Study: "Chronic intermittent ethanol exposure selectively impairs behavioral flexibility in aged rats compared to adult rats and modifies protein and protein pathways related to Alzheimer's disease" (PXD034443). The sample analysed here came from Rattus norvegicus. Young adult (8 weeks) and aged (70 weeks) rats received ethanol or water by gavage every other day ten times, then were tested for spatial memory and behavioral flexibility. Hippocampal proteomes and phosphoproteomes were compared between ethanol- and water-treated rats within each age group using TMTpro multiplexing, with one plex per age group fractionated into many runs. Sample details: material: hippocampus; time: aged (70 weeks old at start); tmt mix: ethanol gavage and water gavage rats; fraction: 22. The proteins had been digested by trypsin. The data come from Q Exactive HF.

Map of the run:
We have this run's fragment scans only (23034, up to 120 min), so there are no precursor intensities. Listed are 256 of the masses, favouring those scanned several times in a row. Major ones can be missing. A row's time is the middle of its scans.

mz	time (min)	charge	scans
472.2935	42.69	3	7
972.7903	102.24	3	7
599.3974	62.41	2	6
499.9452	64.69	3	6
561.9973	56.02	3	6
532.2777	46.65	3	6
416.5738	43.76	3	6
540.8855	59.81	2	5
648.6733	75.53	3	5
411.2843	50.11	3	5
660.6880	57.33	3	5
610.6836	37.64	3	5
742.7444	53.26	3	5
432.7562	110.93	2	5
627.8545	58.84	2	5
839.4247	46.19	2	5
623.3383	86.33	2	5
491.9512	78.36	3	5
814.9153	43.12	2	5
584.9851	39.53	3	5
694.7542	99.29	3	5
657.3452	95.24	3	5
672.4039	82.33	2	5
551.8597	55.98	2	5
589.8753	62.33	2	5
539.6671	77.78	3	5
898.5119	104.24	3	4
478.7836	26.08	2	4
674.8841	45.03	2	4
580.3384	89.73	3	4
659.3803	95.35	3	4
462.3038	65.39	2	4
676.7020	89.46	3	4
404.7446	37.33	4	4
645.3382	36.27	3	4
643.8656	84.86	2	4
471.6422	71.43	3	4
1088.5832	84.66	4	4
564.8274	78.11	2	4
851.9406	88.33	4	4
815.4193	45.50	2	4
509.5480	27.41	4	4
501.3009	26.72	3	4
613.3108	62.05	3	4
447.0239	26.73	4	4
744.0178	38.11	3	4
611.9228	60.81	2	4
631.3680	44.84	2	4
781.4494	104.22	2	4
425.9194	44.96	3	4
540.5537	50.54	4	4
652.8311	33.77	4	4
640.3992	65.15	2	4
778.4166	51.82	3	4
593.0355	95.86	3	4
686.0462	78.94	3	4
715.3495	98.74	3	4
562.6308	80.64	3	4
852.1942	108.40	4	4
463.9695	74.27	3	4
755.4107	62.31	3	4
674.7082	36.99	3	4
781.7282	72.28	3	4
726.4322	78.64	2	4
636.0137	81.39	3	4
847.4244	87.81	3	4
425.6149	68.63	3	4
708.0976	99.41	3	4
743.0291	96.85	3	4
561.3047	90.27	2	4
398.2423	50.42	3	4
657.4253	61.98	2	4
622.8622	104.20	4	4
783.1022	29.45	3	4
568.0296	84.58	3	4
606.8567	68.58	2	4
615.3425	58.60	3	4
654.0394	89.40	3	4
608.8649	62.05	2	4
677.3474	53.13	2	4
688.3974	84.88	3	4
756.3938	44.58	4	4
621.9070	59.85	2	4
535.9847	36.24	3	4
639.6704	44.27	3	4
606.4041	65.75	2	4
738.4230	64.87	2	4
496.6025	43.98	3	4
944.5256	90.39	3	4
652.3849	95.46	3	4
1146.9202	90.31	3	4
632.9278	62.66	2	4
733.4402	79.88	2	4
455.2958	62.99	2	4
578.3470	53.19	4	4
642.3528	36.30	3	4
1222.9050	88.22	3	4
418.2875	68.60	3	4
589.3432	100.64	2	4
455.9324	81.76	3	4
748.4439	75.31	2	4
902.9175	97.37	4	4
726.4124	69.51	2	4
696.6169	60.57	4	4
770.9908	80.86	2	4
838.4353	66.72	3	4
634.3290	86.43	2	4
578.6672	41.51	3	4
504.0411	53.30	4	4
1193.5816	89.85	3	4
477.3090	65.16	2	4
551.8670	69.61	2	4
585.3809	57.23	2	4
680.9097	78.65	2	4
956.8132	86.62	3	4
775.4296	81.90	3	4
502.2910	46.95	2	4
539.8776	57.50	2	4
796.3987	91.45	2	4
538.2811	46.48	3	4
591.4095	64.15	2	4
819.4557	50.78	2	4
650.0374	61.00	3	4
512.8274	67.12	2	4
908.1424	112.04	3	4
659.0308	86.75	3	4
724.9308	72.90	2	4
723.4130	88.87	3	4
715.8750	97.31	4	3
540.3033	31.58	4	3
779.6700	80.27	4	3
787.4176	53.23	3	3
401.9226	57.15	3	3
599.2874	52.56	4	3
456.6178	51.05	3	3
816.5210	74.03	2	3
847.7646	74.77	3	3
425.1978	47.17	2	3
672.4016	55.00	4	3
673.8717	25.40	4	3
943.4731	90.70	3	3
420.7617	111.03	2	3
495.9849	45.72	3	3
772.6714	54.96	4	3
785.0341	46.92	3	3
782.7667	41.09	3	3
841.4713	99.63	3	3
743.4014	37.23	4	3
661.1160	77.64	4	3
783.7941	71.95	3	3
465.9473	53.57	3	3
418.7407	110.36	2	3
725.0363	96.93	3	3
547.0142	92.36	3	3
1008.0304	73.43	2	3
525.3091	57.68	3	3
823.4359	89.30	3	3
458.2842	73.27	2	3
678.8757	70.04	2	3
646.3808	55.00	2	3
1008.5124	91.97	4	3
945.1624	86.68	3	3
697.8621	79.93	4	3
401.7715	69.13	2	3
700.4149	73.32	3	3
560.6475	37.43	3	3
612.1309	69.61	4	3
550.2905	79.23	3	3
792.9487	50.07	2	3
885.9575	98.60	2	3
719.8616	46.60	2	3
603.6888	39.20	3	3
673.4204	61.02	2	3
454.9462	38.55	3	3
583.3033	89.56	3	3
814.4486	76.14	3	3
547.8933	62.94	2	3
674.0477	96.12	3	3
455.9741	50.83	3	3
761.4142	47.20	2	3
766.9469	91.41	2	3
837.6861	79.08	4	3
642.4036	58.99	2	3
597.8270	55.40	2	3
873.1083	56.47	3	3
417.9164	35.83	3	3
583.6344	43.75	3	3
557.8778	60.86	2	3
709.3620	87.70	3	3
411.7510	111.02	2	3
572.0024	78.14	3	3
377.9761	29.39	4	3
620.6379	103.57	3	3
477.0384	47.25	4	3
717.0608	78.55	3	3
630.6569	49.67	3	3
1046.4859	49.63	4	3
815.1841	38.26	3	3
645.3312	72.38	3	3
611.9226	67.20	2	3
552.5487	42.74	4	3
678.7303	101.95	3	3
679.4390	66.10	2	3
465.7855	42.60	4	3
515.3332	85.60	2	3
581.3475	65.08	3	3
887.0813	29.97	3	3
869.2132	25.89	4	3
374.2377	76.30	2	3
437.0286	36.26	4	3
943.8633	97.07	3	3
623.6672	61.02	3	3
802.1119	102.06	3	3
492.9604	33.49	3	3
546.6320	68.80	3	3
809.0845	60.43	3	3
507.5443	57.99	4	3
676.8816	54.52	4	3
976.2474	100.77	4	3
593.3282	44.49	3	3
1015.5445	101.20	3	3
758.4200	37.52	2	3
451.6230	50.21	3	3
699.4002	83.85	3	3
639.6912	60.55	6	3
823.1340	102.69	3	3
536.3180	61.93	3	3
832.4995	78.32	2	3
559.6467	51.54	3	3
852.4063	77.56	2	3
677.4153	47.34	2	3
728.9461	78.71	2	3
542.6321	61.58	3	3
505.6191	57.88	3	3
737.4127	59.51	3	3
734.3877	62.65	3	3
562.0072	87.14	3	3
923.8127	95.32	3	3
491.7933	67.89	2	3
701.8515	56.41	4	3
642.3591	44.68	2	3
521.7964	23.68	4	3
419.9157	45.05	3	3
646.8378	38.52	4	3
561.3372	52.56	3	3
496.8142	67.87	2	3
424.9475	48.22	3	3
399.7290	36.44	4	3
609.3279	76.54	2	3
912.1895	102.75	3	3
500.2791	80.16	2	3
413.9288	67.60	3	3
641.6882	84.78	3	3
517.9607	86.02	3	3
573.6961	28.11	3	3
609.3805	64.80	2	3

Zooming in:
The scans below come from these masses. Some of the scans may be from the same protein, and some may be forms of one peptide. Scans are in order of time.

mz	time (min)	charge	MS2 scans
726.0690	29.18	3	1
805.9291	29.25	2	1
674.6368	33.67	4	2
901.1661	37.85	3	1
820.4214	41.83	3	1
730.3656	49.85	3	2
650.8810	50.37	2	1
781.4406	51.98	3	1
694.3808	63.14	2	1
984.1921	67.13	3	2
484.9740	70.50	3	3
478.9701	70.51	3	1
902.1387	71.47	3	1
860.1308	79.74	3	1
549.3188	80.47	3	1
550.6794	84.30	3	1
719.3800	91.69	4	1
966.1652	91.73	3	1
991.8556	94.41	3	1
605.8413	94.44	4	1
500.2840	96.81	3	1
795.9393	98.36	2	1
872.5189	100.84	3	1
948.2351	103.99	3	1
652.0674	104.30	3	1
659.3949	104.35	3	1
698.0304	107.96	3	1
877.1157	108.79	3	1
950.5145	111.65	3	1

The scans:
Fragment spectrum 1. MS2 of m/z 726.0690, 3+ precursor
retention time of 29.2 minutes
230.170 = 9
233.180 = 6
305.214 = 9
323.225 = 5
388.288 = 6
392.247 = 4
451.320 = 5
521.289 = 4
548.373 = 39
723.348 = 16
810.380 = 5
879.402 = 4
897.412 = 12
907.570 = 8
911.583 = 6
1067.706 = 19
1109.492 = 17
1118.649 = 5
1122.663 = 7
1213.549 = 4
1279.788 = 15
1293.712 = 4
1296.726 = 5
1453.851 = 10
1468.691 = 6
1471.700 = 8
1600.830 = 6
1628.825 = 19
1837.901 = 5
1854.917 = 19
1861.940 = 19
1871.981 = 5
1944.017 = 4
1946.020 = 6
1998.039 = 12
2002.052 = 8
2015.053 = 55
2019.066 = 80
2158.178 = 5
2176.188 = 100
Top hit: (tmtpro)-SESDSSPDSK(tmtpro)PK(tmtpro) 99%
Peak annotations: whole tag at 305.214, b1+ at 392.247, y1+ at 451.320, b2+ at 521.289, y2+ at 548.373, b4+ at 723.348, b5+ at 810.380, b6-H2O+ at 879.402, b6+ at 897.412, y4+ at 1067.706, b8+ at 1109.492, y6+ at 1279.788, y8+ at 1453.851, a10+ at 1600.830, b10+ at 1628.825, precursor+ at 2176.188

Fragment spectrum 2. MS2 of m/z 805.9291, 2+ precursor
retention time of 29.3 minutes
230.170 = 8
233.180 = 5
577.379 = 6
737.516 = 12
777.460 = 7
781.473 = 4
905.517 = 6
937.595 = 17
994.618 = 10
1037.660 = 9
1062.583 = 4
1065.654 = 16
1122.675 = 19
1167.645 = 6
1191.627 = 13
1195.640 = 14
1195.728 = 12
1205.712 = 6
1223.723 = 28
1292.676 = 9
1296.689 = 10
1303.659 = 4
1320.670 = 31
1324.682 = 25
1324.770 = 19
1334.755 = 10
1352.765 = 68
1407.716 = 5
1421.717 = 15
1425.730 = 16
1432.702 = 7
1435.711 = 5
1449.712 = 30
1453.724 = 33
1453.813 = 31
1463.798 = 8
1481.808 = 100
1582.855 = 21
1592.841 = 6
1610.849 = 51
Top hit: not identified

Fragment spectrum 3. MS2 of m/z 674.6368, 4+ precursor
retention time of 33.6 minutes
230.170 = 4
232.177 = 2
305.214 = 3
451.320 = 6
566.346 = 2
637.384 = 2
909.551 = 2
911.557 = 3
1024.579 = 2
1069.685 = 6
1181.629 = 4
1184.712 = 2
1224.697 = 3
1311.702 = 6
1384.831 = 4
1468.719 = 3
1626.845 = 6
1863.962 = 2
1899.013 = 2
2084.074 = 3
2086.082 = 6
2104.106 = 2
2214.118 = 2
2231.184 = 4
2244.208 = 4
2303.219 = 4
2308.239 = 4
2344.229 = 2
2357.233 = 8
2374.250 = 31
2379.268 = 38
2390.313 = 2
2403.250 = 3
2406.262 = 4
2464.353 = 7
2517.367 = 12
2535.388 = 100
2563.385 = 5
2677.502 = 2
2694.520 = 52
Top hit: (tmtpro)-EESK(tmtpro)NDTVDK(tmtpro)ADK(tmtpro) 90%
Peak annotations: whole tag at 305.214, y1+ at 451.320, y2+ at 566.346, y3+ at 637.384, y4+ at 1069.685, y5+ at 1184.712, b6+ at 1311.702, y7+ at 1384.831, b9+ at 1626.845

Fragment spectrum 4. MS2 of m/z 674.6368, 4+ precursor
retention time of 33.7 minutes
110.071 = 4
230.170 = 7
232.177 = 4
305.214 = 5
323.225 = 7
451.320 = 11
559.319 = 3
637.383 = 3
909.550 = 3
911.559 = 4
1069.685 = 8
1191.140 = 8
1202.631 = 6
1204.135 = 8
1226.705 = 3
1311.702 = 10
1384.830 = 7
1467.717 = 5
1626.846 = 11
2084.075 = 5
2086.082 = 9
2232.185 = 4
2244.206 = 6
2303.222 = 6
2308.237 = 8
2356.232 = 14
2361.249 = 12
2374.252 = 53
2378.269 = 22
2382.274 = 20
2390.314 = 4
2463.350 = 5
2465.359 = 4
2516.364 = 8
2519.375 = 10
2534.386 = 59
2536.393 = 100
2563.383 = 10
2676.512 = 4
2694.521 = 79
The same precursor as scan 3 and at about the same time. Recurring here: that scan's b6+, b9+, y1+, y3+, y4+ and y7+.
Top hit: (tmtpro)-EESK(tmtpro)NDTVDK(tmtpro)ADK(tmtpro) 90%
Peak annotations: whole tag at 305.214, y1+ at 451.320, y3+ at 637.383, y4+ at 1069.685, b6+ at 1311.702, y7+ at 1384.830, b9+ at 1626.846

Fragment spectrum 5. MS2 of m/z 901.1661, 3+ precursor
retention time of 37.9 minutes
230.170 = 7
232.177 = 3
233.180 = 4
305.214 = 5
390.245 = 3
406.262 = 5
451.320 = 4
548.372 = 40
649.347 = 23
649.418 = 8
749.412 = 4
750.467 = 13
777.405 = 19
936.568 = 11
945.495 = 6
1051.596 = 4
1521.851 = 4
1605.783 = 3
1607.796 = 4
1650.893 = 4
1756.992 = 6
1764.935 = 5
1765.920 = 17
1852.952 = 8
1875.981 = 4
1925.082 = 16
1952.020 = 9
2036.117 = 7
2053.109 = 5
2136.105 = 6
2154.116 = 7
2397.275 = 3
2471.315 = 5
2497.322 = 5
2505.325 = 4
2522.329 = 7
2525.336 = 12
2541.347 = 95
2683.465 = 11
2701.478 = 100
Top hit: (tmtpro)-TQDQPAGSK(tmtpro)EDSVTTPK(tmtpro) 99%
Peak annotations: whole tag at 305.214, b1+ at 406.262, y1+ at 451.320, y2+ at 548.372, b3+ at 649.347, y3+ at 649.418, a4+ at 749.412, y4+ at 750.467, b4+ at 777.405, y6+ at 936.568, b6+ at 945.495, y7+ at 1051.596, b9+ at 1521.851, b10+ at 1650.893, y11+ at 1756.992, b11+ at 1765.920, b12+ at 1852.952, y13+ at 1925.082, b13+ at 1952.020, y14-NH3+ at 2036.117, b15-H2O+ at 2136.105, b15+ at 2154.116, precursor+ at 2701.478

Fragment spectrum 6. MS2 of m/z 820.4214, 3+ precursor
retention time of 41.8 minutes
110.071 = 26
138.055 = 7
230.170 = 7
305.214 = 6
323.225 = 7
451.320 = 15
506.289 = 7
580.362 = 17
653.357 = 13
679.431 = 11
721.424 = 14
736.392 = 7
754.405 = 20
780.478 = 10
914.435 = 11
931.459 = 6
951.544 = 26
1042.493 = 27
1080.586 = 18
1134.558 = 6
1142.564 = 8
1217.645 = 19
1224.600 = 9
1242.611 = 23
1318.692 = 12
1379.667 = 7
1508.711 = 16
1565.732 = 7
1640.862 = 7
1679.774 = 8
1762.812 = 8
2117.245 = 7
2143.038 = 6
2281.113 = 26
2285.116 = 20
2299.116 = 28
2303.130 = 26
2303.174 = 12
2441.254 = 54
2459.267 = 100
Top hit: (tmtpro)-NSFTC(cam)QVTHEGNTVEK(tmtpro) 99%
Peak annotations: H immonium at 110.071, whole tag at 305.214, y1+ at 451.320, b2+ at 506.289, y2+ at 580.362, b3+ at 653.357, y3+ at 679.431, b4-H2O+ at 736.392, b4+ at 754.405, y4+ at 780.478, b5+ at 914.435, y6+ at 951.544, b6+ at 1042.493, y7+ at 1080.586, y8+ at 1217.645, b8-H2O+ at 1224.600, b8+ at 1242.611, y9+ at 1318.692, b9+ at 1379.667, b10+ at 1508.711, b11+ at 1565.732, b12+ at 1679.774, b13-H2O+ at 1762.812

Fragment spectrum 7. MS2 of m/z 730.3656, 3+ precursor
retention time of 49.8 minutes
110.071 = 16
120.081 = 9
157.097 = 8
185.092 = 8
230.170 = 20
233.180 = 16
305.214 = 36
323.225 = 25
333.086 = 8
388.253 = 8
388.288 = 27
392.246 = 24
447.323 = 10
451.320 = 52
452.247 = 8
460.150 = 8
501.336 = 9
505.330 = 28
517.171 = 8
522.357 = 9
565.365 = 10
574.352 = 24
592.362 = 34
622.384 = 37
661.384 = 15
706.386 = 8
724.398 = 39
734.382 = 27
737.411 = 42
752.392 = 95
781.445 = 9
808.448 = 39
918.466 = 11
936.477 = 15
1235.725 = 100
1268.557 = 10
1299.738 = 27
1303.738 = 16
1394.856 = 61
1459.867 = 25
Top hit: (tmtpro)-SISC(cam)PSC(cam)N(deam)GLADGNK(tmtpro) 95%
Peak annotations: int PS-CO at 157.097, int PS at 185.092, whole tag at 305.214, int C(cam)N(deam)G at 333.086, b1+ at 392.246, y1+ at 451.320, int PSC(cam)N(deam) at 460.150, b2+ at 505.330, int PSC(cam)N(deam)G at 517.171, y2+ at 565.365, b3-H2O+ at 574.352, b3+ at 592.362, y3+ at 622.384, a4+ at 724.398, b4-H2O+ at 734.382, y4+ at 737.411, b4+ at 752.392, y5+ at 808.448, b6-H2O+ at 918.466, b6+ at 936.477, b9+ at 1268.557

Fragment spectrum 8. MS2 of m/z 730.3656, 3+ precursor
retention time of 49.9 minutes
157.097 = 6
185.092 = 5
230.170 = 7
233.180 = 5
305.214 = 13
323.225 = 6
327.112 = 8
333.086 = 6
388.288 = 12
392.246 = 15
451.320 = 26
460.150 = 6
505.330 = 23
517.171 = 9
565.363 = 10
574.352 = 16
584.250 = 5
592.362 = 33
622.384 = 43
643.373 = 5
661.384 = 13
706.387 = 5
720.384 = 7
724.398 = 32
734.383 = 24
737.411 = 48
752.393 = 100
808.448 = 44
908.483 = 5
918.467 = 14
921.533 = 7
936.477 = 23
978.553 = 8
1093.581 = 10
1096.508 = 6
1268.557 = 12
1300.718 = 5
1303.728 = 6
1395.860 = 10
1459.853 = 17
Same precursor as scan 7 and at about the same time. Recurring here: scan 7's b4+, b6+, b9+, y1+, y2+, y3+, y4+ and y5+.
Top hit: (tmtpro)-SISC(cam)PSC(cam)N(deam)GLADGNK(tmtpro) 99%
Peak annotations: int PS-CO at 157.097, int PS at 185.092, whole tag at 305.214, int C(cam)N(deam)G at 333.086, b1+ at 392.246, y1+ at 451.320, int PSC(cam)N(deam) at 460.150, b2+ at 505.330, int PSC(cam)N(deam)G at 517.171, y2+ at 565.363, b3-H2O+ at 574.352, b3+ at 592.362, y3+ at 622.384, y4-NH3+ at 720.384, a4+ at 724.398, b4-H2O+ at 734.383, y4+ at 737.411, b4+ at 752.393, y5+ at 808.448, a6+ at 908.483, b6-H2O+ at 918.467, y6+ at 921.533, b6+ at 936.477, y7+ at 978.553, y8+ at 1093.581, b7+ at 1096.508, b9+ at 1268.557

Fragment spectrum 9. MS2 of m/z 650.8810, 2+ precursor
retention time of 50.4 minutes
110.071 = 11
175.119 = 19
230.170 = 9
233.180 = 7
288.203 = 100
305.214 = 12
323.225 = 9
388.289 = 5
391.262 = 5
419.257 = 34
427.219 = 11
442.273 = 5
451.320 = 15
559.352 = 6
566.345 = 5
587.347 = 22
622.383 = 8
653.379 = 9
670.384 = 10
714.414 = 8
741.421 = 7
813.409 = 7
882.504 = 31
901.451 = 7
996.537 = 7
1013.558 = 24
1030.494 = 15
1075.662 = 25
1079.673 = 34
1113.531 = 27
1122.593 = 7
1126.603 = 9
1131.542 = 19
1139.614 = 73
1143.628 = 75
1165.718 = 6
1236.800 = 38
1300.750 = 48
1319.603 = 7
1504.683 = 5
Top hit: (tmtpro)-NPAPTIDIR 98%
Peak annotations: y1+ at 175.119, y2+ at 288.203, whole tag at 305.214, a1+ at 391.262, b1+ at 419.257, int PTID at 427.219, a3+ at 559.352, b3+ at 587.347, y6+ at 714.414, y8+ at 882.504, b7-NH3+ at 996.537, b7+ at 1013.558, precursor+ at 1300.750

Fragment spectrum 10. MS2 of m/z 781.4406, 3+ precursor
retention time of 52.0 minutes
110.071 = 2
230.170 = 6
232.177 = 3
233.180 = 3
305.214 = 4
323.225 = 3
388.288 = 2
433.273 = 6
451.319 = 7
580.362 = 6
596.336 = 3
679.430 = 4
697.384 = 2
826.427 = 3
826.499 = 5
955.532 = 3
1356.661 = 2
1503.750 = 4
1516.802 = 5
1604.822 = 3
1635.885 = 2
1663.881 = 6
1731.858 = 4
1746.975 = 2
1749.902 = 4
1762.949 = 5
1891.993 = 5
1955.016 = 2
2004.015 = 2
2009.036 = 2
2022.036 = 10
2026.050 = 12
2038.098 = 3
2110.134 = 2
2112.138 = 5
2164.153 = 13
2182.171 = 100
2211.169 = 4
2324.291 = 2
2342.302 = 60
Top hit: (tmtpro)-QYTEEK(tmtpro)EFVEK(tmtpro) 99%
Peak annotations: whole tag at 305.214, b1+ at 433.273, y1+ at 451.319, y2+ at 580.362, b2+ at 596.336, y3+ at 679.430, b3+ at 697.384, b4+ at 826.427, y4+ at 826.499, b7+ at 1516.802, a8+ at 1635.885, b8+ at 1663.881, y9+ at 1746.975, b9+ at 1762.949, b10+ at 1891.993, precursor+ at 2342.302

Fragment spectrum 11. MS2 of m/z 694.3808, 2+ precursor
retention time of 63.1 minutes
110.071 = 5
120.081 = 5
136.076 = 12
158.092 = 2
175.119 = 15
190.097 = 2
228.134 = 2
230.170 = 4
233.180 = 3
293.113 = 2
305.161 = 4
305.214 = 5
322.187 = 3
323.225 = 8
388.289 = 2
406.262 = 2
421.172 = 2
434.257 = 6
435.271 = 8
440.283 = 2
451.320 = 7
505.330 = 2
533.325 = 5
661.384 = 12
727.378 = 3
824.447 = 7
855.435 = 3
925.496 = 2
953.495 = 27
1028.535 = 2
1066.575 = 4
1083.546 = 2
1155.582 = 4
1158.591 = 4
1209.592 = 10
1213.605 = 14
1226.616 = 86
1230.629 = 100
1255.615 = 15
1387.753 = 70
Top hit: (tmtpro)-EVQYEIFR 99%
Peak annotations: F immonium at 120.081, Y immonium at 136.076, y1-NH3+ at 158.092, y1+ at 175.119, y2-NH3+ at 305.161, whole tag at 305.214, y2+ at 322.187, a1+ at 406.262, int QYE at 421.172, b1+ at 434.257, y3+ at 435.271, a2+ at 505.330, b2+ at 533.325, b3+ at 661.384, y5+ at 727.378, b4+ at 824.447, y6+ at 855.435, a5+ at 925.496, b5+ at 953.495, b6+ at 1066.575, precursor+ at 1387.753

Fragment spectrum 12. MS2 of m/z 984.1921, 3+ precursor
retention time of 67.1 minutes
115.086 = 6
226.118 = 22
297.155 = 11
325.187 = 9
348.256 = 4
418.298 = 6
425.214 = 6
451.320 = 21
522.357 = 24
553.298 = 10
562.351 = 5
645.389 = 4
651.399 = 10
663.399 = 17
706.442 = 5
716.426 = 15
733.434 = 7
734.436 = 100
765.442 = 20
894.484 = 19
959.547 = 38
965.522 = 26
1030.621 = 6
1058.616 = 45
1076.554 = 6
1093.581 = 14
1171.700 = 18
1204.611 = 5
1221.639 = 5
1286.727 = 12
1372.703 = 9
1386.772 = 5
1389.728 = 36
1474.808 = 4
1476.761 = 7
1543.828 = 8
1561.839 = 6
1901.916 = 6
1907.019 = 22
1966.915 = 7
Top hit: (tmtpro)-LGSTAPQVLN(deam)TSSPAQQAENEAK(tmtpro) 99%
Peak annotations: int PQ at 226.118, int APQ at 297.155, int PQV at 325.187, b1+ at 418.298, int PAQQ at 425.214, y1+ at 451.320, y2+ at 522.357, int PQVLN(deam) at 553.298, b3+ at 562.351, b4-H2O+ at 645.389, y3+ at 651.399, b4+ at 663.399, a5+ at 706.442, b5-H2O+ at 716.426, b5+ at 734.436, y4+ at 765.442, y5+ at 894.484, b7+ at 959.547, y6+ at 965.522, a8+ at 1030.621, b8+ at 1058.616, y7-NH3+ at 1076.554, y7+ at 1093.581, b9+ at 1171.700, y8-NH3+ at 1204.611, y8+ at 1221.639, b10+ at 1286.727, y10-NH3+ at 1372.703, y10+ at 1389.728, b12+ at 1474.808, y11+ at 1476.761, b13-H2O+ at 1543.828, b13+ at 1561.839

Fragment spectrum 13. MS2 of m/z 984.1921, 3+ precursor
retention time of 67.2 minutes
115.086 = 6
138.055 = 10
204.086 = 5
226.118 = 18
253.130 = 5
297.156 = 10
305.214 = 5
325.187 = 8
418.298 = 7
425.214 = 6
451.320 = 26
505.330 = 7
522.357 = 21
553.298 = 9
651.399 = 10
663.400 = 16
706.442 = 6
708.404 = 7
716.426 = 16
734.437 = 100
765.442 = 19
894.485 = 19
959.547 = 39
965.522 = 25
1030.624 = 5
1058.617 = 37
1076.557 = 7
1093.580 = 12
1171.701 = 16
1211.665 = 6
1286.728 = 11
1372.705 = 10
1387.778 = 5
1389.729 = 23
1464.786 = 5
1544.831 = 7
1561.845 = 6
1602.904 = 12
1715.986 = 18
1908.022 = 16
The same precursor as scan 12 and at about the same time. The peaks in common include that scan's y1+, y2+, y3+, y4+, y5+, y6+, y7+ and y10+.
Top hit: (tmtpro)-LGSTAPQVLN(deam)TSSPAQQAENEAK(tmtpro) 99%
Peak annotations: int PQ at 226.118, int APQ at 297.156, whole tag at 305.214, int PQV at 325.187, b1+ at 418.298, int PAQQ at 425.214, y1+ at 451.320, y2-NH3+ at 505.330, y2+ at 522.357, int PQVLN(deam) at 553.298, y3+ at 651.399, b4+ at 663.400, a5+ at 706.442, b5-H2O+ at 716.426, b5+ at 734.437, y4+ at 765.442, y5+ at 894.485, b7+ at 959.547, y6+ at 965.522, a8+ at 1030.624, b8+ at 1058.617, y7-NH3+ at 1076.557, y7+ at 1093.580, b9+ at 1171.701, b10+ at 1286.728, y10-NH3+ at 1372.705, b11+ at 1387.778, y10+ at 1389.729, b13+ at 1561.845

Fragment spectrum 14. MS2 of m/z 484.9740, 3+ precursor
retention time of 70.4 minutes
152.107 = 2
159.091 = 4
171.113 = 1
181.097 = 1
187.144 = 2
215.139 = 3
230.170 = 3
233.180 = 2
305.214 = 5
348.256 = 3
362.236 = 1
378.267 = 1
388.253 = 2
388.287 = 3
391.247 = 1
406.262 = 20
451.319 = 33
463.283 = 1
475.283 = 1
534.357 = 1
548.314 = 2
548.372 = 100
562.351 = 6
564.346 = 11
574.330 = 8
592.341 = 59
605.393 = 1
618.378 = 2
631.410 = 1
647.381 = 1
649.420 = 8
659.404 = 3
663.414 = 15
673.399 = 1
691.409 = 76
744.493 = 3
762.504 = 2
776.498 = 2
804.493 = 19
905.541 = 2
Top hit: (tmtpro)-TWVLTPK(tmtpro) 99%
Peak annotations: W immonium at 159.091, int LT-CO at 187.144, int LT at 215.139, whole tag at 305.214, a1+ at 378.267, b1+ at 406.262, y1+ at 451.319, y2+ at 548.372, a2+ at 564.346, b2-H2O+ at 574.330, b2+ at 592.341, y3-H2O+ at 631.410, y3+ at 649.420, a3+ at 663.414, b3-H2O+ at 673.399, b3+ at 691.409, y4-H2O+ at 744.493, y4+ at 762.504, a4+ at 776.498, b4+ at 804.493, b5+ at 905.541

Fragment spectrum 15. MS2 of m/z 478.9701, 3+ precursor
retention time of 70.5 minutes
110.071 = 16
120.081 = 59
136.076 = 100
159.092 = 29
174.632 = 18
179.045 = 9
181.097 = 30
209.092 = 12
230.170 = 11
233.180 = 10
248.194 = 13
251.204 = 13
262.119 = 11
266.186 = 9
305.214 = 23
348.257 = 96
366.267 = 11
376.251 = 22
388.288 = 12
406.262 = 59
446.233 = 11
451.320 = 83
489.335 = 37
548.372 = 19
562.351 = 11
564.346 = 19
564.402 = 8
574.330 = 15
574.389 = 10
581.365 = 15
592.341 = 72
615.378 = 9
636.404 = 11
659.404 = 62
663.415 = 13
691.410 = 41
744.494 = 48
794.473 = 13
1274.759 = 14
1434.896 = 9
Relative to scan 14, the neutral mass is about 18.01 Da lighter. Recurring here: scan 14's b1+, b2+, b3+, y1+ and y2+. Shifted by that mass: that scan's y4+ to 744.494.
Top hit: (tmtpro)-TWVLT(-h2o)PK(tmtpro) 90%
Peak annotations: W immonium at 159.092, whole tag at 305.214, b1+ at 406.262, y1+ at 451.320, y2+ at 548.372, a2+ at 564.346, b2-H2O+ at 574.330, b2+ at 592.341, a3+ at 663.415, b3+ at 691.410, y4+ at 744.494, precursor+ at 1434.896

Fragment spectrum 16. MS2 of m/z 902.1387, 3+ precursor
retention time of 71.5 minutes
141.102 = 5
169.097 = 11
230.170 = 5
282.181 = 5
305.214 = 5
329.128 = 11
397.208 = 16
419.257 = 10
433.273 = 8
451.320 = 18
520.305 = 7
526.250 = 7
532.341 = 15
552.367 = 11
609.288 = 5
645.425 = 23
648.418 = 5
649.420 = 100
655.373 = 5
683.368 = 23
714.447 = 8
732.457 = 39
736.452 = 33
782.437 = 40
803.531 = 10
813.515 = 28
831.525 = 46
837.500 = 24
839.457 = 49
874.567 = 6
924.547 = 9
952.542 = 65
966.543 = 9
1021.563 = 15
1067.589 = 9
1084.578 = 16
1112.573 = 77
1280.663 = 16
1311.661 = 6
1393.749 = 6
Top hit: (tmtpro)-QSYVGLC(cam)PALDETETSPTK(tmtpro) 99%
Peak annotations: int PA-CO at 141.102, int PA at 169.097, int PAL at 282.181, whole tag at 305.214, int C(cam)PA at 329.128, int PALD at 397.208, y5++ at 419.257, b1+ at 433.273, y1+ at 451.320, b2+ at 520.305, int PALDE at 526.250, y2+ at 552.367, y3+ at 649.420, a3+ at 655.373, b3+ at 683.368, y4+ at 736.452, b4+ at 782.437, y5+ at 837.500, b5+ at 839.457, a6+ at 924.547, b6+ at 952.542, y6+ at 966.543, y7+ at 1067.589, a7+ at 1084.578, b7+ at 1112.573, b9+ at 1280.663, y9+ at 1311.661, b10+ at 1393.749

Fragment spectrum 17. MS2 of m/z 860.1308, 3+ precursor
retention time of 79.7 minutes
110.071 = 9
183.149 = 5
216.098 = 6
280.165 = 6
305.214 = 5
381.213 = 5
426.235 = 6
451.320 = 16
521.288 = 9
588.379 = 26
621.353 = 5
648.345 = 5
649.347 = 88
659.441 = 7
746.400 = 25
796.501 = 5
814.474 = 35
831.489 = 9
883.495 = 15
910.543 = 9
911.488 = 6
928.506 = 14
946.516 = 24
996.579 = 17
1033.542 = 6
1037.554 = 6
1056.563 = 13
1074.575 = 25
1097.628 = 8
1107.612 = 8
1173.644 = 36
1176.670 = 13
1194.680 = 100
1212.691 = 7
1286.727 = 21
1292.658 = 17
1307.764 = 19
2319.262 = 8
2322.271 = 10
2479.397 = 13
Top hit: (tmtpro)-SEQPLSQVLPTLS(ph)PEHK(tmtpro) 99%
Peak annotations: H immonium at 110.071, int SQ at 216.098, whole tag at 305.214, int QPLS at 426.235, y1+ at 451.320, b2+ at 521.288, y2+ at 588.379, a3+ at 621.353, b3+ at 649.347, b4+ at 746.400, y4+ at 814.474, y5-H3PO4+ at 883.495, b6-H2O+ at 928.506, b6+ at 946.516, y6-H3PO4+ at 996.579, b7-H2O+ at 1056.563, b7+ at 1074.575, y7-H3PO4+ at 1097.628, b8+ at 1173.644, y8-H3PO4+ at 1194.680, b9+ at 1286.727, y8+ at 1292.658, y9-H3PO4+ at 1307.764

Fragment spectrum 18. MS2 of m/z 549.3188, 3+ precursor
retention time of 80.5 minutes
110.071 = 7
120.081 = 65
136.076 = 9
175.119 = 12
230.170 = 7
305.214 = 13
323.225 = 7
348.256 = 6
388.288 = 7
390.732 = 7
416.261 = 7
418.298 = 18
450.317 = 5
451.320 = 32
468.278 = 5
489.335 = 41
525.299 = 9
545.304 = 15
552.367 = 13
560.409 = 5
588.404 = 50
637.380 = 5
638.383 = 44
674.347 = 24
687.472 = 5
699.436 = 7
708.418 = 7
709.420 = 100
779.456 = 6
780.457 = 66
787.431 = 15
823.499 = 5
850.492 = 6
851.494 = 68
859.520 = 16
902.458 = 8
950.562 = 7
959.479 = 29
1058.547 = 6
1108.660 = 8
Top hit: (tmtpro)-LAVVGDLEEIQR 99%
Peak annotations: y1+ at 175.119, whole tag at 305.214, y3+ at 416.261, b1+ at 418.298, b2+ at 489.335, y4+ at 545.304, a3+ at 560.409, b3+ at 588.404, y5+ at 674.347, b4+ at 687.472, y6+ at 787.431, b6+ at 859.520, y7+ at 902.458, y8+ at 959.479, y9+ at 1058.547

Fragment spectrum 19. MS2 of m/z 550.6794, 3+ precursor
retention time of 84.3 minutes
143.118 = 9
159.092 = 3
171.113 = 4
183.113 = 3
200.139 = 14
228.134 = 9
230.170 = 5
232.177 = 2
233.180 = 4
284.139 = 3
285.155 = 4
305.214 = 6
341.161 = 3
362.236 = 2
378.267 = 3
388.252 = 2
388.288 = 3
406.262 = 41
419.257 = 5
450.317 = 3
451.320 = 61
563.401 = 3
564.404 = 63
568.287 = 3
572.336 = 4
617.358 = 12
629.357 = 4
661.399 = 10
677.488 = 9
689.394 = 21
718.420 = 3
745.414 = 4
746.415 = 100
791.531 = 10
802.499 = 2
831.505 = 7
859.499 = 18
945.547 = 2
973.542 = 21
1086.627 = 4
Top hit: (tmtpro)-TPWGINIIK(tmtpro) 99%
Peak annotations: int GI-CO at 143.118, W immonium at 159.092, int GI at 171.113, int IN-CO at 200.139, int IN at 228.134, int PW at 284.139, int GIN at 285.155, whole tag at 305.214, int PWG at 341.161, a1+ at 378.267, b1+ at 406.262, y1+ at 451.320, y2+ at 564.404, int PWGIN at 568.287, a3+ at 661.399, y3+ at 677.488, b3+ at 689.394, a4+ at 718.420, b4+ at 746.415, y4+ at 791.531, a5+ at 831.505, b5+ at 859.499, a6+ at 945.547, b6+ at 973.542, b7+ at 1086.627

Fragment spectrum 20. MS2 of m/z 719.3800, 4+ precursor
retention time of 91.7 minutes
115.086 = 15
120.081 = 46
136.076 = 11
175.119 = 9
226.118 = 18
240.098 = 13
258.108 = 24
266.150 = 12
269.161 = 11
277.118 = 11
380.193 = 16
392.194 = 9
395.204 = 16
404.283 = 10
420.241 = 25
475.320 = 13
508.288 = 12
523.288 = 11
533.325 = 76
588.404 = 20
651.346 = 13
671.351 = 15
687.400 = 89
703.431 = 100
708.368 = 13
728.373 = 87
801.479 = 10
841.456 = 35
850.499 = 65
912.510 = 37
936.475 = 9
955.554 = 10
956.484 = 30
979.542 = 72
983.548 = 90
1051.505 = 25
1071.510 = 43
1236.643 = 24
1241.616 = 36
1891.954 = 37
Top hit: (tmtpro)-DLPGPQAPPASGLQGLDDIGYIGYR 99%
Peak annotations: Y immonium at 136.076, y1+ at 175.119, int PQ at 226.118, int APP at 266.150, int PGPQ at 380.193, y3+ at 395.204, b1+ at 420.241, y4+ at 508.288, int PPASGL at 523.288, b2+ at 533.325, y5+ at 671.351, b4+ at 687.400, y6+ at 728.373, y7+ at 841.456, b6+ at 912.510, a7+ at 955.554, y8+ at 956.484, b7+ at 983.548, y9+ at 1071.510, y11+ at 1241.616, y18+ at 1891.954

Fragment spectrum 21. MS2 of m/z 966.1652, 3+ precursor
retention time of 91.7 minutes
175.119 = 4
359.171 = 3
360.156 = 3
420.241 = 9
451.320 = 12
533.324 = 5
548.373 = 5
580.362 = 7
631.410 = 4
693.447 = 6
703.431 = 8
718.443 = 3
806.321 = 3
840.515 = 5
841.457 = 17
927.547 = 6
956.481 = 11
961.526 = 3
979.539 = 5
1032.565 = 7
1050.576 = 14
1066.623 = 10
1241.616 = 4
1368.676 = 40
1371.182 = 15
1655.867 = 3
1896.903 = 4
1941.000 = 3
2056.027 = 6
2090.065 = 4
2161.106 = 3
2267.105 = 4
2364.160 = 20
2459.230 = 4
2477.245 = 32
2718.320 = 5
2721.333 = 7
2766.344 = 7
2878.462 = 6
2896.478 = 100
Top hit: no peptide assigned

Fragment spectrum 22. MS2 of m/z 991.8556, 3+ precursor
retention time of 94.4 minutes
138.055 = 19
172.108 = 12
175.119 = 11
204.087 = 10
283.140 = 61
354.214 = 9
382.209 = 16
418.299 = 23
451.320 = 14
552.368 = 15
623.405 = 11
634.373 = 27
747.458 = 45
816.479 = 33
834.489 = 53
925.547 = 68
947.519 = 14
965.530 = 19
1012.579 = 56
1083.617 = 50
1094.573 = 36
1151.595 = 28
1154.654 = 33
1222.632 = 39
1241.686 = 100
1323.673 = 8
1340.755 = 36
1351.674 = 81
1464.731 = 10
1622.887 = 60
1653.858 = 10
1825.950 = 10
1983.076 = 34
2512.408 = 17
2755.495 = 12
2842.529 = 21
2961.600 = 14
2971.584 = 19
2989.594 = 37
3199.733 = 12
Top hit: (tmtpro)-ISEISMEGAEPGQVSAASPLANLIER 99%
Peak annotations: y1+ at 175.119, int PGQ at 283.140, int PGQV at 382.209, b1+ at 418.299, b3+ at 634.373, b4+ at 747.458, b5-H2O+ at 816.479, b5+ at 834.489, y8+ at 925.547, b6-H2O+ at 947.519, b6+ at 965.530, y9+ at 1012.579, y10+ at 1083.617, b7+ at 1094.573, b8+ at 1151.595, y11+ at 1154.654, b9+ at 1222.632, y12+ at 1241.686, a10+ at 1323.673, y13+ at 1340.755, b10+ at 1351.674, y16+ at 1622.887

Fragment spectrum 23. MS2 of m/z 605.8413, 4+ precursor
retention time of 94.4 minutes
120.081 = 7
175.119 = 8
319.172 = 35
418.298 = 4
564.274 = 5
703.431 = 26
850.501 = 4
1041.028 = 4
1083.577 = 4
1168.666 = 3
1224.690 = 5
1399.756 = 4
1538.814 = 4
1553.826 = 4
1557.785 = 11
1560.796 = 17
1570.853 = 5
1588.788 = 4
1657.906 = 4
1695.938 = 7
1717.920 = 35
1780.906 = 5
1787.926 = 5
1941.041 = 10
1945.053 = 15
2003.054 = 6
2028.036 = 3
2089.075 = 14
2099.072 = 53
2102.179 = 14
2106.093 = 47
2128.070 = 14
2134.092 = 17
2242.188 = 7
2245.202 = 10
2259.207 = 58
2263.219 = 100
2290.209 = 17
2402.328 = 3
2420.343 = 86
Top hit: no confident match

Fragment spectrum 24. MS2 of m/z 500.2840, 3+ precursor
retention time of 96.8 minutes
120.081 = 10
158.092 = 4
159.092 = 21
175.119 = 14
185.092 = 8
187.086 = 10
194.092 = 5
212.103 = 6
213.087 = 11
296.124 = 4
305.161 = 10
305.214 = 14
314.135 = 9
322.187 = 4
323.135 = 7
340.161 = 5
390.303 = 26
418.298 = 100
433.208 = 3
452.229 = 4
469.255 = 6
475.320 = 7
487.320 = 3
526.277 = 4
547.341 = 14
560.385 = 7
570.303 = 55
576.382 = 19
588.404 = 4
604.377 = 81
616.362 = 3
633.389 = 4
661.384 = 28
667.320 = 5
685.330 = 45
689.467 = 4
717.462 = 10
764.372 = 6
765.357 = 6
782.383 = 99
Top hit: (tmtpro)-IWIPDTFFR 90% or (tmtpro)-LWIPDTFFR 10%
Peak annotations (best match): F immonium at 120.081, y1-NH3+ at 158.092, W immonium at 159.092, y1+ at 175.119, int PD-CO at 185.092, int PD at 213.087, int PDT-H2O at 296.124, y2-NH3+ at 305.161, whole tag at 305.214, int PDT at 314.135, y2+ at 322.187, a1+ at 390.303, b1+ at 418.298, y3-NH3+ at 452.229, y3+ at 469.255, y4+ at 570.303, a2+ at 576.382, b2+ at 604.377, y5-H2O+ at 667.320, y5+ at 685.330, a3+ at 689.467, b3+ at 717.462, y6-H2O+ at 764.372, y6-NH3+ at 765.357, y6+ at 782.383

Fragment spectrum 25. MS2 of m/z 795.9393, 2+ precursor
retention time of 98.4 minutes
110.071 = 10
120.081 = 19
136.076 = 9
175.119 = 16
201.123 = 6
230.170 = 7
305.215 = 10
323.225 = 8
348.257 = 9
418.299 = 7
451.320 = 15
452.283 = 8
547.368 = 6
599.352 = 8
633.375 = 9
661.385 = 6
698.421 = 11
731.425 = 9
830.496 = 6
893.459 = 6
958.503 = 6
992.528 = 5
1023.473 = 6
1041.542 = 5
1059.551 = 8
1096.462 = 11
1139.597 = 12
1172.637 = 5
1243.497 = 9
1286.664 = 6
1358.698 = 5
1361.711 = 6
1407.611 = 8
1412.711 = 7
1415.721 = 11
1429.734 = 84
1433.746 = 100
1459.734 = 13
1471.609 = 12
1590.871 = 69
Top hit: (tmtpro)-FFVMETIIMR 99%
Peak annotations: F immonium at 120.081, y1+ at 175.119, whole tag at 305.215, b1+ at 452.283, b2+ at 599.352, y5+ at 633.375, b3+ at 698.421, y7+ at 893.459, b5+ at 958.503, y8+ at 992.528, b6-H2O+ at 1041.542, b6+ at 1059.551, y9+ at 1139.597, b7+ at 1172.637, precursor+ at 1590.871

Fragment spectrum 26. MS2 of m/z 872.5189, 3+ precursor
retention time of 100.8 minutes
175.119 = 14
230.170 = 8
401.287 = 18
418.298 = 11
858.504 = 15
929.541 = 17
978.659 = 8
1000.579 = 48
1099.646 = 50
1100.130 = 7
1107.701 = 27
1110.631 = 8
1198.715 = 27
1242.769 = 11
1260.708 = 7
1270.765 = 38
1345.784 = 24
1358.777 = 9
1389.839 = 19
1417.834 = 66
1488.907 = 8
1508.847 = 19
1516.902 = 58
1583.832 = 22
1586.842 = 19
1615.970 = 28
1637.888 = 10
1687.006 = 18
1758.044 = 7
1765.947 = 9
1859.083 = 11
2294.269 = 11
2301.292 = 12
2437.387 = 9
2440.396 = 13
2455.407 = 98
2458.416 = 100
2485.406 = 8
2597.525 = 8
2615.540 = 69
Top hit: (tmtpro)-LK(tmtpro)QEYFVVAATLQDIIR 99%
Peak annotations: y1+ at 175.119, y3+ at 401.287, b1+ at 418.298, y7+ at 858.504, y8+ at 929.541, b3+ at 978.659, y9+ at 1000.579, y10+ at 1099.646, b4+ at 1107.701, y11+ at 1198.715, a5+ at 1242.769, b5+ at 1270.765, y12+ at 1345.784, a6+ at 1389.839, b6+ at 1417.834, a7+ at 1488.907, y13+ at 1508.847, b7+ at 1516.902, b8+ at 1615.970, y14+ at 1637.888, b9+ at 1687.006, b10+ at 1758.044, y15+ at 1765.947, b11+ at 1859.083, precursor+ at 2615.540

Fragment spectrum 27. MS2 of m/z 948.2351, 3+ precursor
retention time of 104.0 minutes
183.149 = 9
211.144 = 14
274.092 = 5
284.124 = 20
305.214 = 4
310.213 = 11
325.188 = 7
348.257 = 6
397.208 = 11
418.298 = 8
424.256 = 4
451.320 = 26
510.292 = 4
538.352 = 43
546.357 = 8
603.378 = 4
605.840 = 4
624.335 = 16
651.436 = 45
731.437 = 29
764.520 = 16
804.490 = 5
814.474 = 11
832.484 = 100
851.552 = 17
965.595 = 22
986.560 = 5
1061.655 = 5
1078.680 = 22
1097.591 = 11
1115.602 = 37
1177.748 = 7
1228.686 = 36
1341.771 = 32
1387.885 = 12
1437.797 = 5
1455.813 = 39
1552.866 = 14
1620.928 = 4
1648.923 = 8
Top hit: (tmtpro)-LGAGQTPGELLNPLVLNSILSK(tmtpro) 99%
Peak annotations: int PL-CO at 183.149, int PL at 211.144, int PGE at 284.124, whole tag at 305.214, int PLV at 310.213, int LNP at 325.188, int PGEL at 397.208, b1+ at 418.298, int NPLV at 424.256, y1+ at 451.320, int PGELL at 510.292, y2+ at 538.352, b3+ at 546.357, b4+ at 603.378, int PGELLN at 624.335, y3+ at 651.436, b5+ at 731.437, y4+ at 764.520, a6+ at 804.490, b6-H2O+ at 814.474, b6+ at 832.484, y5+ at 851.552, y6+ at 965.595, b8+ at 986.560, y7-NH3+ at 1061.655, y7+ at 1078.680, b9-H2O+ at 1097.591, b9+ at 1115.602, y8+ at 1177.748, b10+ at 1228.686, b11+ at 1341.771, y10+ at 1387.885, b12-H2O+ at 1437.797, b12+ at 1455.813, b13+ at 1552.866, b14-NH3+ at 1648.923

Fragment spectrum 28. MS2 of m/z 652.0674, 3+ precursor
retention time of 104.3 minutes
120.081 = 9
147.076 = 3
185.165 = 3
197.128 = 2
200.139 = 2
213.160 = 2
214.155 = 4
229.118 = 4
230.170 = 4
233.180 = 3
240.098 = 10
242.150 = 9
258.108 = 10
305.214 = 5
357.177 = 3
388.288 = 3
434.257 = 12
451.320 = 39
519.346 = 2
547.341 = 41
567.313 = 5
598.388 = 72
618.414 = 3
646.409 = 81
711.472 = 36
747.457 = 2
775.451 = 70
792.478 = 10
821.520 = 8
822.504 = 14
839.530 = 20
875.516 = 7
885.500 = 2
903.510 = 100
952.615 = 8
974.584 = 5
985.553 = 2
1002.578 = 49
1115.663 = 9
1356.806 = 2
Top hit: (tmtpro)-EIVEQVIQLFK(tmtpro) 99%
Peak annotations: F immonium at 120.081, int IV-CO at 185.165, int IV at 213.160, int IQ-CO at 214.155, int VE at 229.118, int EQ-H2O at 240.098, int IQ at 242.150, int EQ at 258.108, whole tag at 305.214, int VEQ at 357.177, b1+ at 434.257, y1+ at 451.320, a2+ at 519.346, b2+ at 547.341, y2+ at 598.388, a3+ at 618.414, b3+ at 646.409, y3+ at 711.472, a4+ at 747.457, b4+ at 775.451, y4-H2O+ at 821.520, y4-NH3+ at 822.504, y4+ at 839.530, a5+ at 875.516, b5-H2O+ at 885.500, b5+ at 903.510, y5+ at 952.615, a6+ at 974.584, b6-NH3+ at 985.553, b6+ at 1002.578, b7+ at 1115.663, b9+ at 1356.806

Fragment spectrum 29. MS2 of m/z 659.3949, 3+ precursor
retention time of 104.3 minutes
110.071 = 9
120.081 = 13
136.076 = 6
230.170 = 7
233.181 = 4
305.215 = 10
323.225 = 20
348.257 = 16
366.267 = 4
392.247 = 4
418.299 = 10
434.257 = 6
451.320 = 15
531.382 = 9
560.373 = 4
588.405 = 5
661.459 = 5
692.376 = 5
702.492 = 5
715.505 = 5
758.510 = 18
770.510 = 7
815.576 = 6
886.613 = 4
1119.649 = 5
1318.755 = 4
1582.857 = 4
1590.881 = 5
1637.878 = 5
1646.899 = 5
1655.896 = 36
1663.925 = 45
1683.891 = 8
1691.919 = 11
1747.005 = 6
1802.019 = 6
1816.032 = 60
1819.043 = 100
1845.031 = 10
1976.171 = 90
Top hit: (tmtpro)-LLGLGSASGSAGRVALSR 30% or anything else 70%
Peak annotations: whole tag at 305.215, b1+ at 418.299, b2+ at 531.382, b3+ at 588.405, b5+ at 758.510

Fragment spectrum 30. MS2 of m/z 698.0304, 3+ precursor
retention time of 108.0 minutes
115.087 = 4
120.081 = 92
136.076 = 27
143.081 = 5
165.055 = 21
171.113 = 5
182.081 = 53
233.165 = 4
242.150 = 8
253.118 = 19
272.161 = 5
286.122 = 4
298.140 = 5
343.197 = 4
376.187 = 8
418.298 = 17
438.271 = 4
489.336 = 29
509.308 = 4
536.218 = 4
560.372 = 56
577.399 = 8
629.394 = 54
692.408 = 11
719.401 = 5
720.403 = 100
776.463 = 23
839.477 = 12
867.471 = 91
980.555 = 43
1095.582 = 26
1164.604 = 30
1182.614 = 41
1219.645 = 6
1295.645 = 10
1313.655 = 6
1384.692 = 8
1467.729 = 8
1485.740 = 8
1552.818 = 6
Top hit: (tmtpro)-LAAC(cam)FLDSMATLGLAAY 99%
Peak annotations: int AA-CO at 115.087, F immonium at 120.081, Y immonium at 136.076, int AA at 143.081, int LG at 171.113, y1+ at 182.081, int GLA at 242.150, y2+ at 253.118, int TLG at 272.161, int ATLG at 343.197, int FLD at 376.187, b1+ at 418.298, b2+ at 489.336, int C(cam)FLD at 536.218, b3+ at 560.372, a4+ at 692.408, b4+ at 720.403, a5+ at 839.477, b5+ at 867.471, b6+ at 980.555, b7+ at 1095.582, b8-H2O+ at 1164.604, b8+ at 1182.614, b9-H2O+ at 1295.645, b9+ at 1313.655, b10+ at 1384.692, b11-H2O+ at 1467.729, b11+ at 1485.740

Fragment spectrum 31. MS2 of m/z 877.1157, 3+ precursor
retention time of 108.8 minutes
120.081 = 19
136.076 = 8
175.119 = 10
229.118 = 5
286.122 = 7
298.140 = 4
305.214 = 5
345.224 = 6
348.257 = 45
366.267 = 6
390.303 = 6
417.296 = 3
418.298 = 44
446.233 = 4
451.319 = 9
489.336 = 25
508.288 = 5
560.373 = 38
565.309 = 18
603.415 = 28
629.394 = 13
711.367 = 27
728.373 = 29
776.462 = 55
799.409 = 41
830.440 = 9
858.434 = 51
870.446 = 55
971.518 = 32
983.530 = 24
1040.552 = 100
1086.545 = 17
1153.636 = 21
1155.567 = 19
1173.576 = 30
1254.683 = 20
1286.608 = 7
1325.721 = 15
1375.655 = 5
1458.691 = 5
Against scan 30, this peptide measures about 537.26 Da heavier. Shared peaks include scan 30's b1+, b2+ and b3+.
Top hit: (tmtpro)-LAAC(triox)FLDSMATLGLAAYGYGIR 90%
Peak annotations: F immonium at 120.081, Y immonium at 136.076, y1+ at 175.119, int LD at 229.118, whole tag at 305.214, y3+ at 345.224, a1+ at 390.303, b1+ at 418.298, b2+ at 489.336, y4+ at 508.288, b3+ at 560.373, y5+ at 565.309, b4+ at 711.367, y6+ at 728.373, y7+ at 799.409, a5+ at 830.440, b5+ at 858.434, y8+ at 870.446, b6+ at 971.518, y9+ at 983.530, y10+ at 1040.552, b7+ at 1086.545, y11+ at 1153.636, b8-H2O+ at 1155.567, b8+ at 1173.576, y12+ at 1254.683, b9-H2O+ at 1286.608, y13+ at 1325.721, b10+ at 1375.655, b11-H2O+ at 1458.691

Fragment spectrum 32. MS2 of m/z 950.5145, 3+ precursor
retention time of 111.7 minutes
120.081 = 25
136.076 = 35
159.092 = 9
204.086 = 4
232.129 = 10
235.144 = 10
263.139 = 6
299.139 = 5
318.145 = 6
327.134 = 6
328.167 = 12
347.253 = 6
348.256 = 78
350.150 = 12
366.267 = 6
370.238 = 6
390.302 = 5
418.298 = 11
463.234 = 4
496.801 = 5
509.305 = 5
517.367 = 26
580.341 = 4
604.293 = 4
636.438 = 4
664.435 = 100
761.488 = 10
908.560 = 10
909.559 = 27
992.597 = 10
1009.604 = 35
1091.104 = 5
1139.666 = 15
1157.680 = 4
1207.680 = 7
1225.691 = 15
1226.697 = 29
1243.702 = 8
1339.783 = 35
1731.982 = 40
Top hit: (tmtpro)-IVFPFTFSLFNLVYWLYYVN 90%
Peak annotations: F immonium at 120.081, Y immonium at 136.076, W immonium at 159.092, y2+ at 232.129, int VY-CO at 235.144, int VY at 263.139, int YY-CO at 299.139, int YY at 327.134, int YW at 350.150, a1+ at 390.302, b1+ at 418.298, int YWL at 463.234, b2+ at 517.367, a3+ at 636.438, b3+ at 664.435, b4+ at 761.488, b5+ at 908.560, b6+ at 1009.604, b8-H2O+ at 1225.691, b8+ at 1243.702

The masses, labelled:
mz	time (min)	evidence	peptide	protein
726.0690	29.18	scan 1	(tmtpro)-SESDSSPDSK(tmtpro)PK(tmtpro)	Srrm2
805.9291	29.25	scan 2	no label	-
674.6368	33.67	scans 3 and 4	(tmtpro)-EESK(tmtpro)NDTVDK(tmtpro)ADK(tmtpro)	Ralgapa1
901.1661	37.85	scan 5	(tmtpro)-TQDQPAGSK(tmtpro)EDSVTTPK(tmtpro)	Arhgap23
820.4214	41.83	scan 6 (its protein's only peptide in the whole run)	(tmtpro)-NSFTC(cam)QVTHEGNTVEK(tmtpro)	Ig lambda-2 chain C region (P20767) (rests on one peptide)
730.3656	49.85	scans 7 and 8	(tmtpro)-SISC(cam)PSC(cam)N(deam)GLADGNK(tmtpro)	Tenm4
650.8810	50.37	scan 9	(tmtpro)-NPAPTIDIR	Gabrg2
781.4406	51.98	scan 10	(tmtpro)-QYTEEK(tmtpro)EFVEK(tmtpro)	Ralgapa1
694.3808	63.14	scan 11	(tmtpro)-EVQYEIFR	Tenm4
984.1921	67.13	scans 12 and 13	(tmtpro)-LGSTAPQVLN(deam)TSSPAQQAENEAK(tmtpro)	Nsfl1c
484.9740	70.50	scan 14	(tmtpro)-TWVLTPK(tmtpro)	Gabrg2
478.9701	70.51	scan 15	(tmtpro)-TWVLT(-h2o)PK(tmtpro)	Gabrg2
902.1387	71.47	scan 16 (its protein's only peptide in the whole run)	(tmtpro)-QSYVGLC(cam)PALDETETSPTK(tmtpro)	Ank3 (rests on one peptide)
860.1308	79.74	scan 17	(tmtpro)-SEQPLSQVLPTLS(ph)PEHK(tmtpro)	Srrm2
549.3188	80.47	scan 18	(tmtpro)-LAVVGDLEEIQR	Tubgcp6
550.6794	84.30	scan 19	(tmtpro)-TPWGINIIK(tmtpro)	Arhgap23
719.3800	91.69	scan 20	(tmtpro)-DLPGPQAPPASGLQGLDDIGYIGYR	Arhgap23
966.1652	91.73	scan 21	no label	-
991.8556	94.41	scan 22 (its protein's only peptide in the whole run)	(tmtpro)-ISEISMEGAEPGQVSAASPLANLIER	Lama2 (rests on one peptide)
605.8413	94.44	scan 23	no label	-
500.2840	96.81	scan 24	(tmtpro)-IWIPDTFFR	Gabrg2 (or a close relative)
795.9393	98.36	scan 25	(tmtpro)-FFVMETIIMR	Tenm4
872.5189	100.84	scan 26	(tmtpro)-LK(tmtpro)QEYFVVAATLQDIIR	Pygb (or a close relative)
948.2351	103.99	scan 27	(tmtpro)-LGAGQTPGELLNPLVLNSILSK(tmtpro)	Tubgcp6
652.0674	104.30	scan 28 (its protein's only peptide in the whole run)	(tmtpro)-EIVEQVIQLFK(tmtpro)	Hykk (rests on one peptide)
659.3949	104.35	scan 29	(tmtpro)-LLGLGSASGSAGRVALSR (only a guess)	-
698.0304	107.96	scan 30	(tmtpro)-LAAC(cam)FLDSMATLGLAAY	Pygb (or a close relative)
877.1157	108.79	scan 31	(tmtpro)-LAAC(triox)FLDSMATLGLAAYGYGIR	Pygb (or a close relative)
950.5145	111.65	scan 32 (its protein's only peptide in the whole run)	(tmtpro)-IVFPFTFSLFNLVYWLYYVN	Gabrb3 (rests on one peptide)

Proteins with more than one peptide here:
- Scans 1 and 17: 2 peptides of Serine/arginine repetitive matrix 2 (Srrm2, A0A8I6A2Y2). These scans cover residues 1206-1222 and 1516-1527 of its 2707 residues.
- Scans 3, 4 and 10: 2 peptides of Ral GTPase-activating protein subunit alpha-1 (Ralgapa1, O55007). These scans cover residues 347-359 and 1727-1737 of its 2035 residues.
- Scans 5, 19 and 20: 3 peptides of Rho GTPase activating protein 23 (Arhgap23, F1M2D4). These scans cover residues 425-449 and 895-920 of its 1505 residues.
- Scans 7, 8, 11 and 25: 3 peptides of Teneurin transmembrane protein 4 (Tenm4, A0ABK0LJN5). These scans cover residues 1088-1097, 1309-1323 and 2248-2255 of its 2864 residues.
- Scans 9, 14, 15 and 24: 3 peptides of Gamma-aminobutyric acid receptor subunit gamma-2 (Gabrg2, P18508). These scans cover residues 53-59, 144-152 and 374-382 of its 466 residues. 1 of the peptides could also come from a close relative.
- Scans 18 and 27: 2 peptides of Gamma-tubulin complex component 6 (Tubgcp6, A6K7J3). These scans cover residues 1487-1508 and 1644-1655 of its 1763 residues.
- Scans 26, 30 and 31: 3 peptides of Glycogen phosphorylase, brain form (Pygb, P53534). These scans cover residues 140-161 and 294-310 of its 838 residues. Each could also come from a close relative.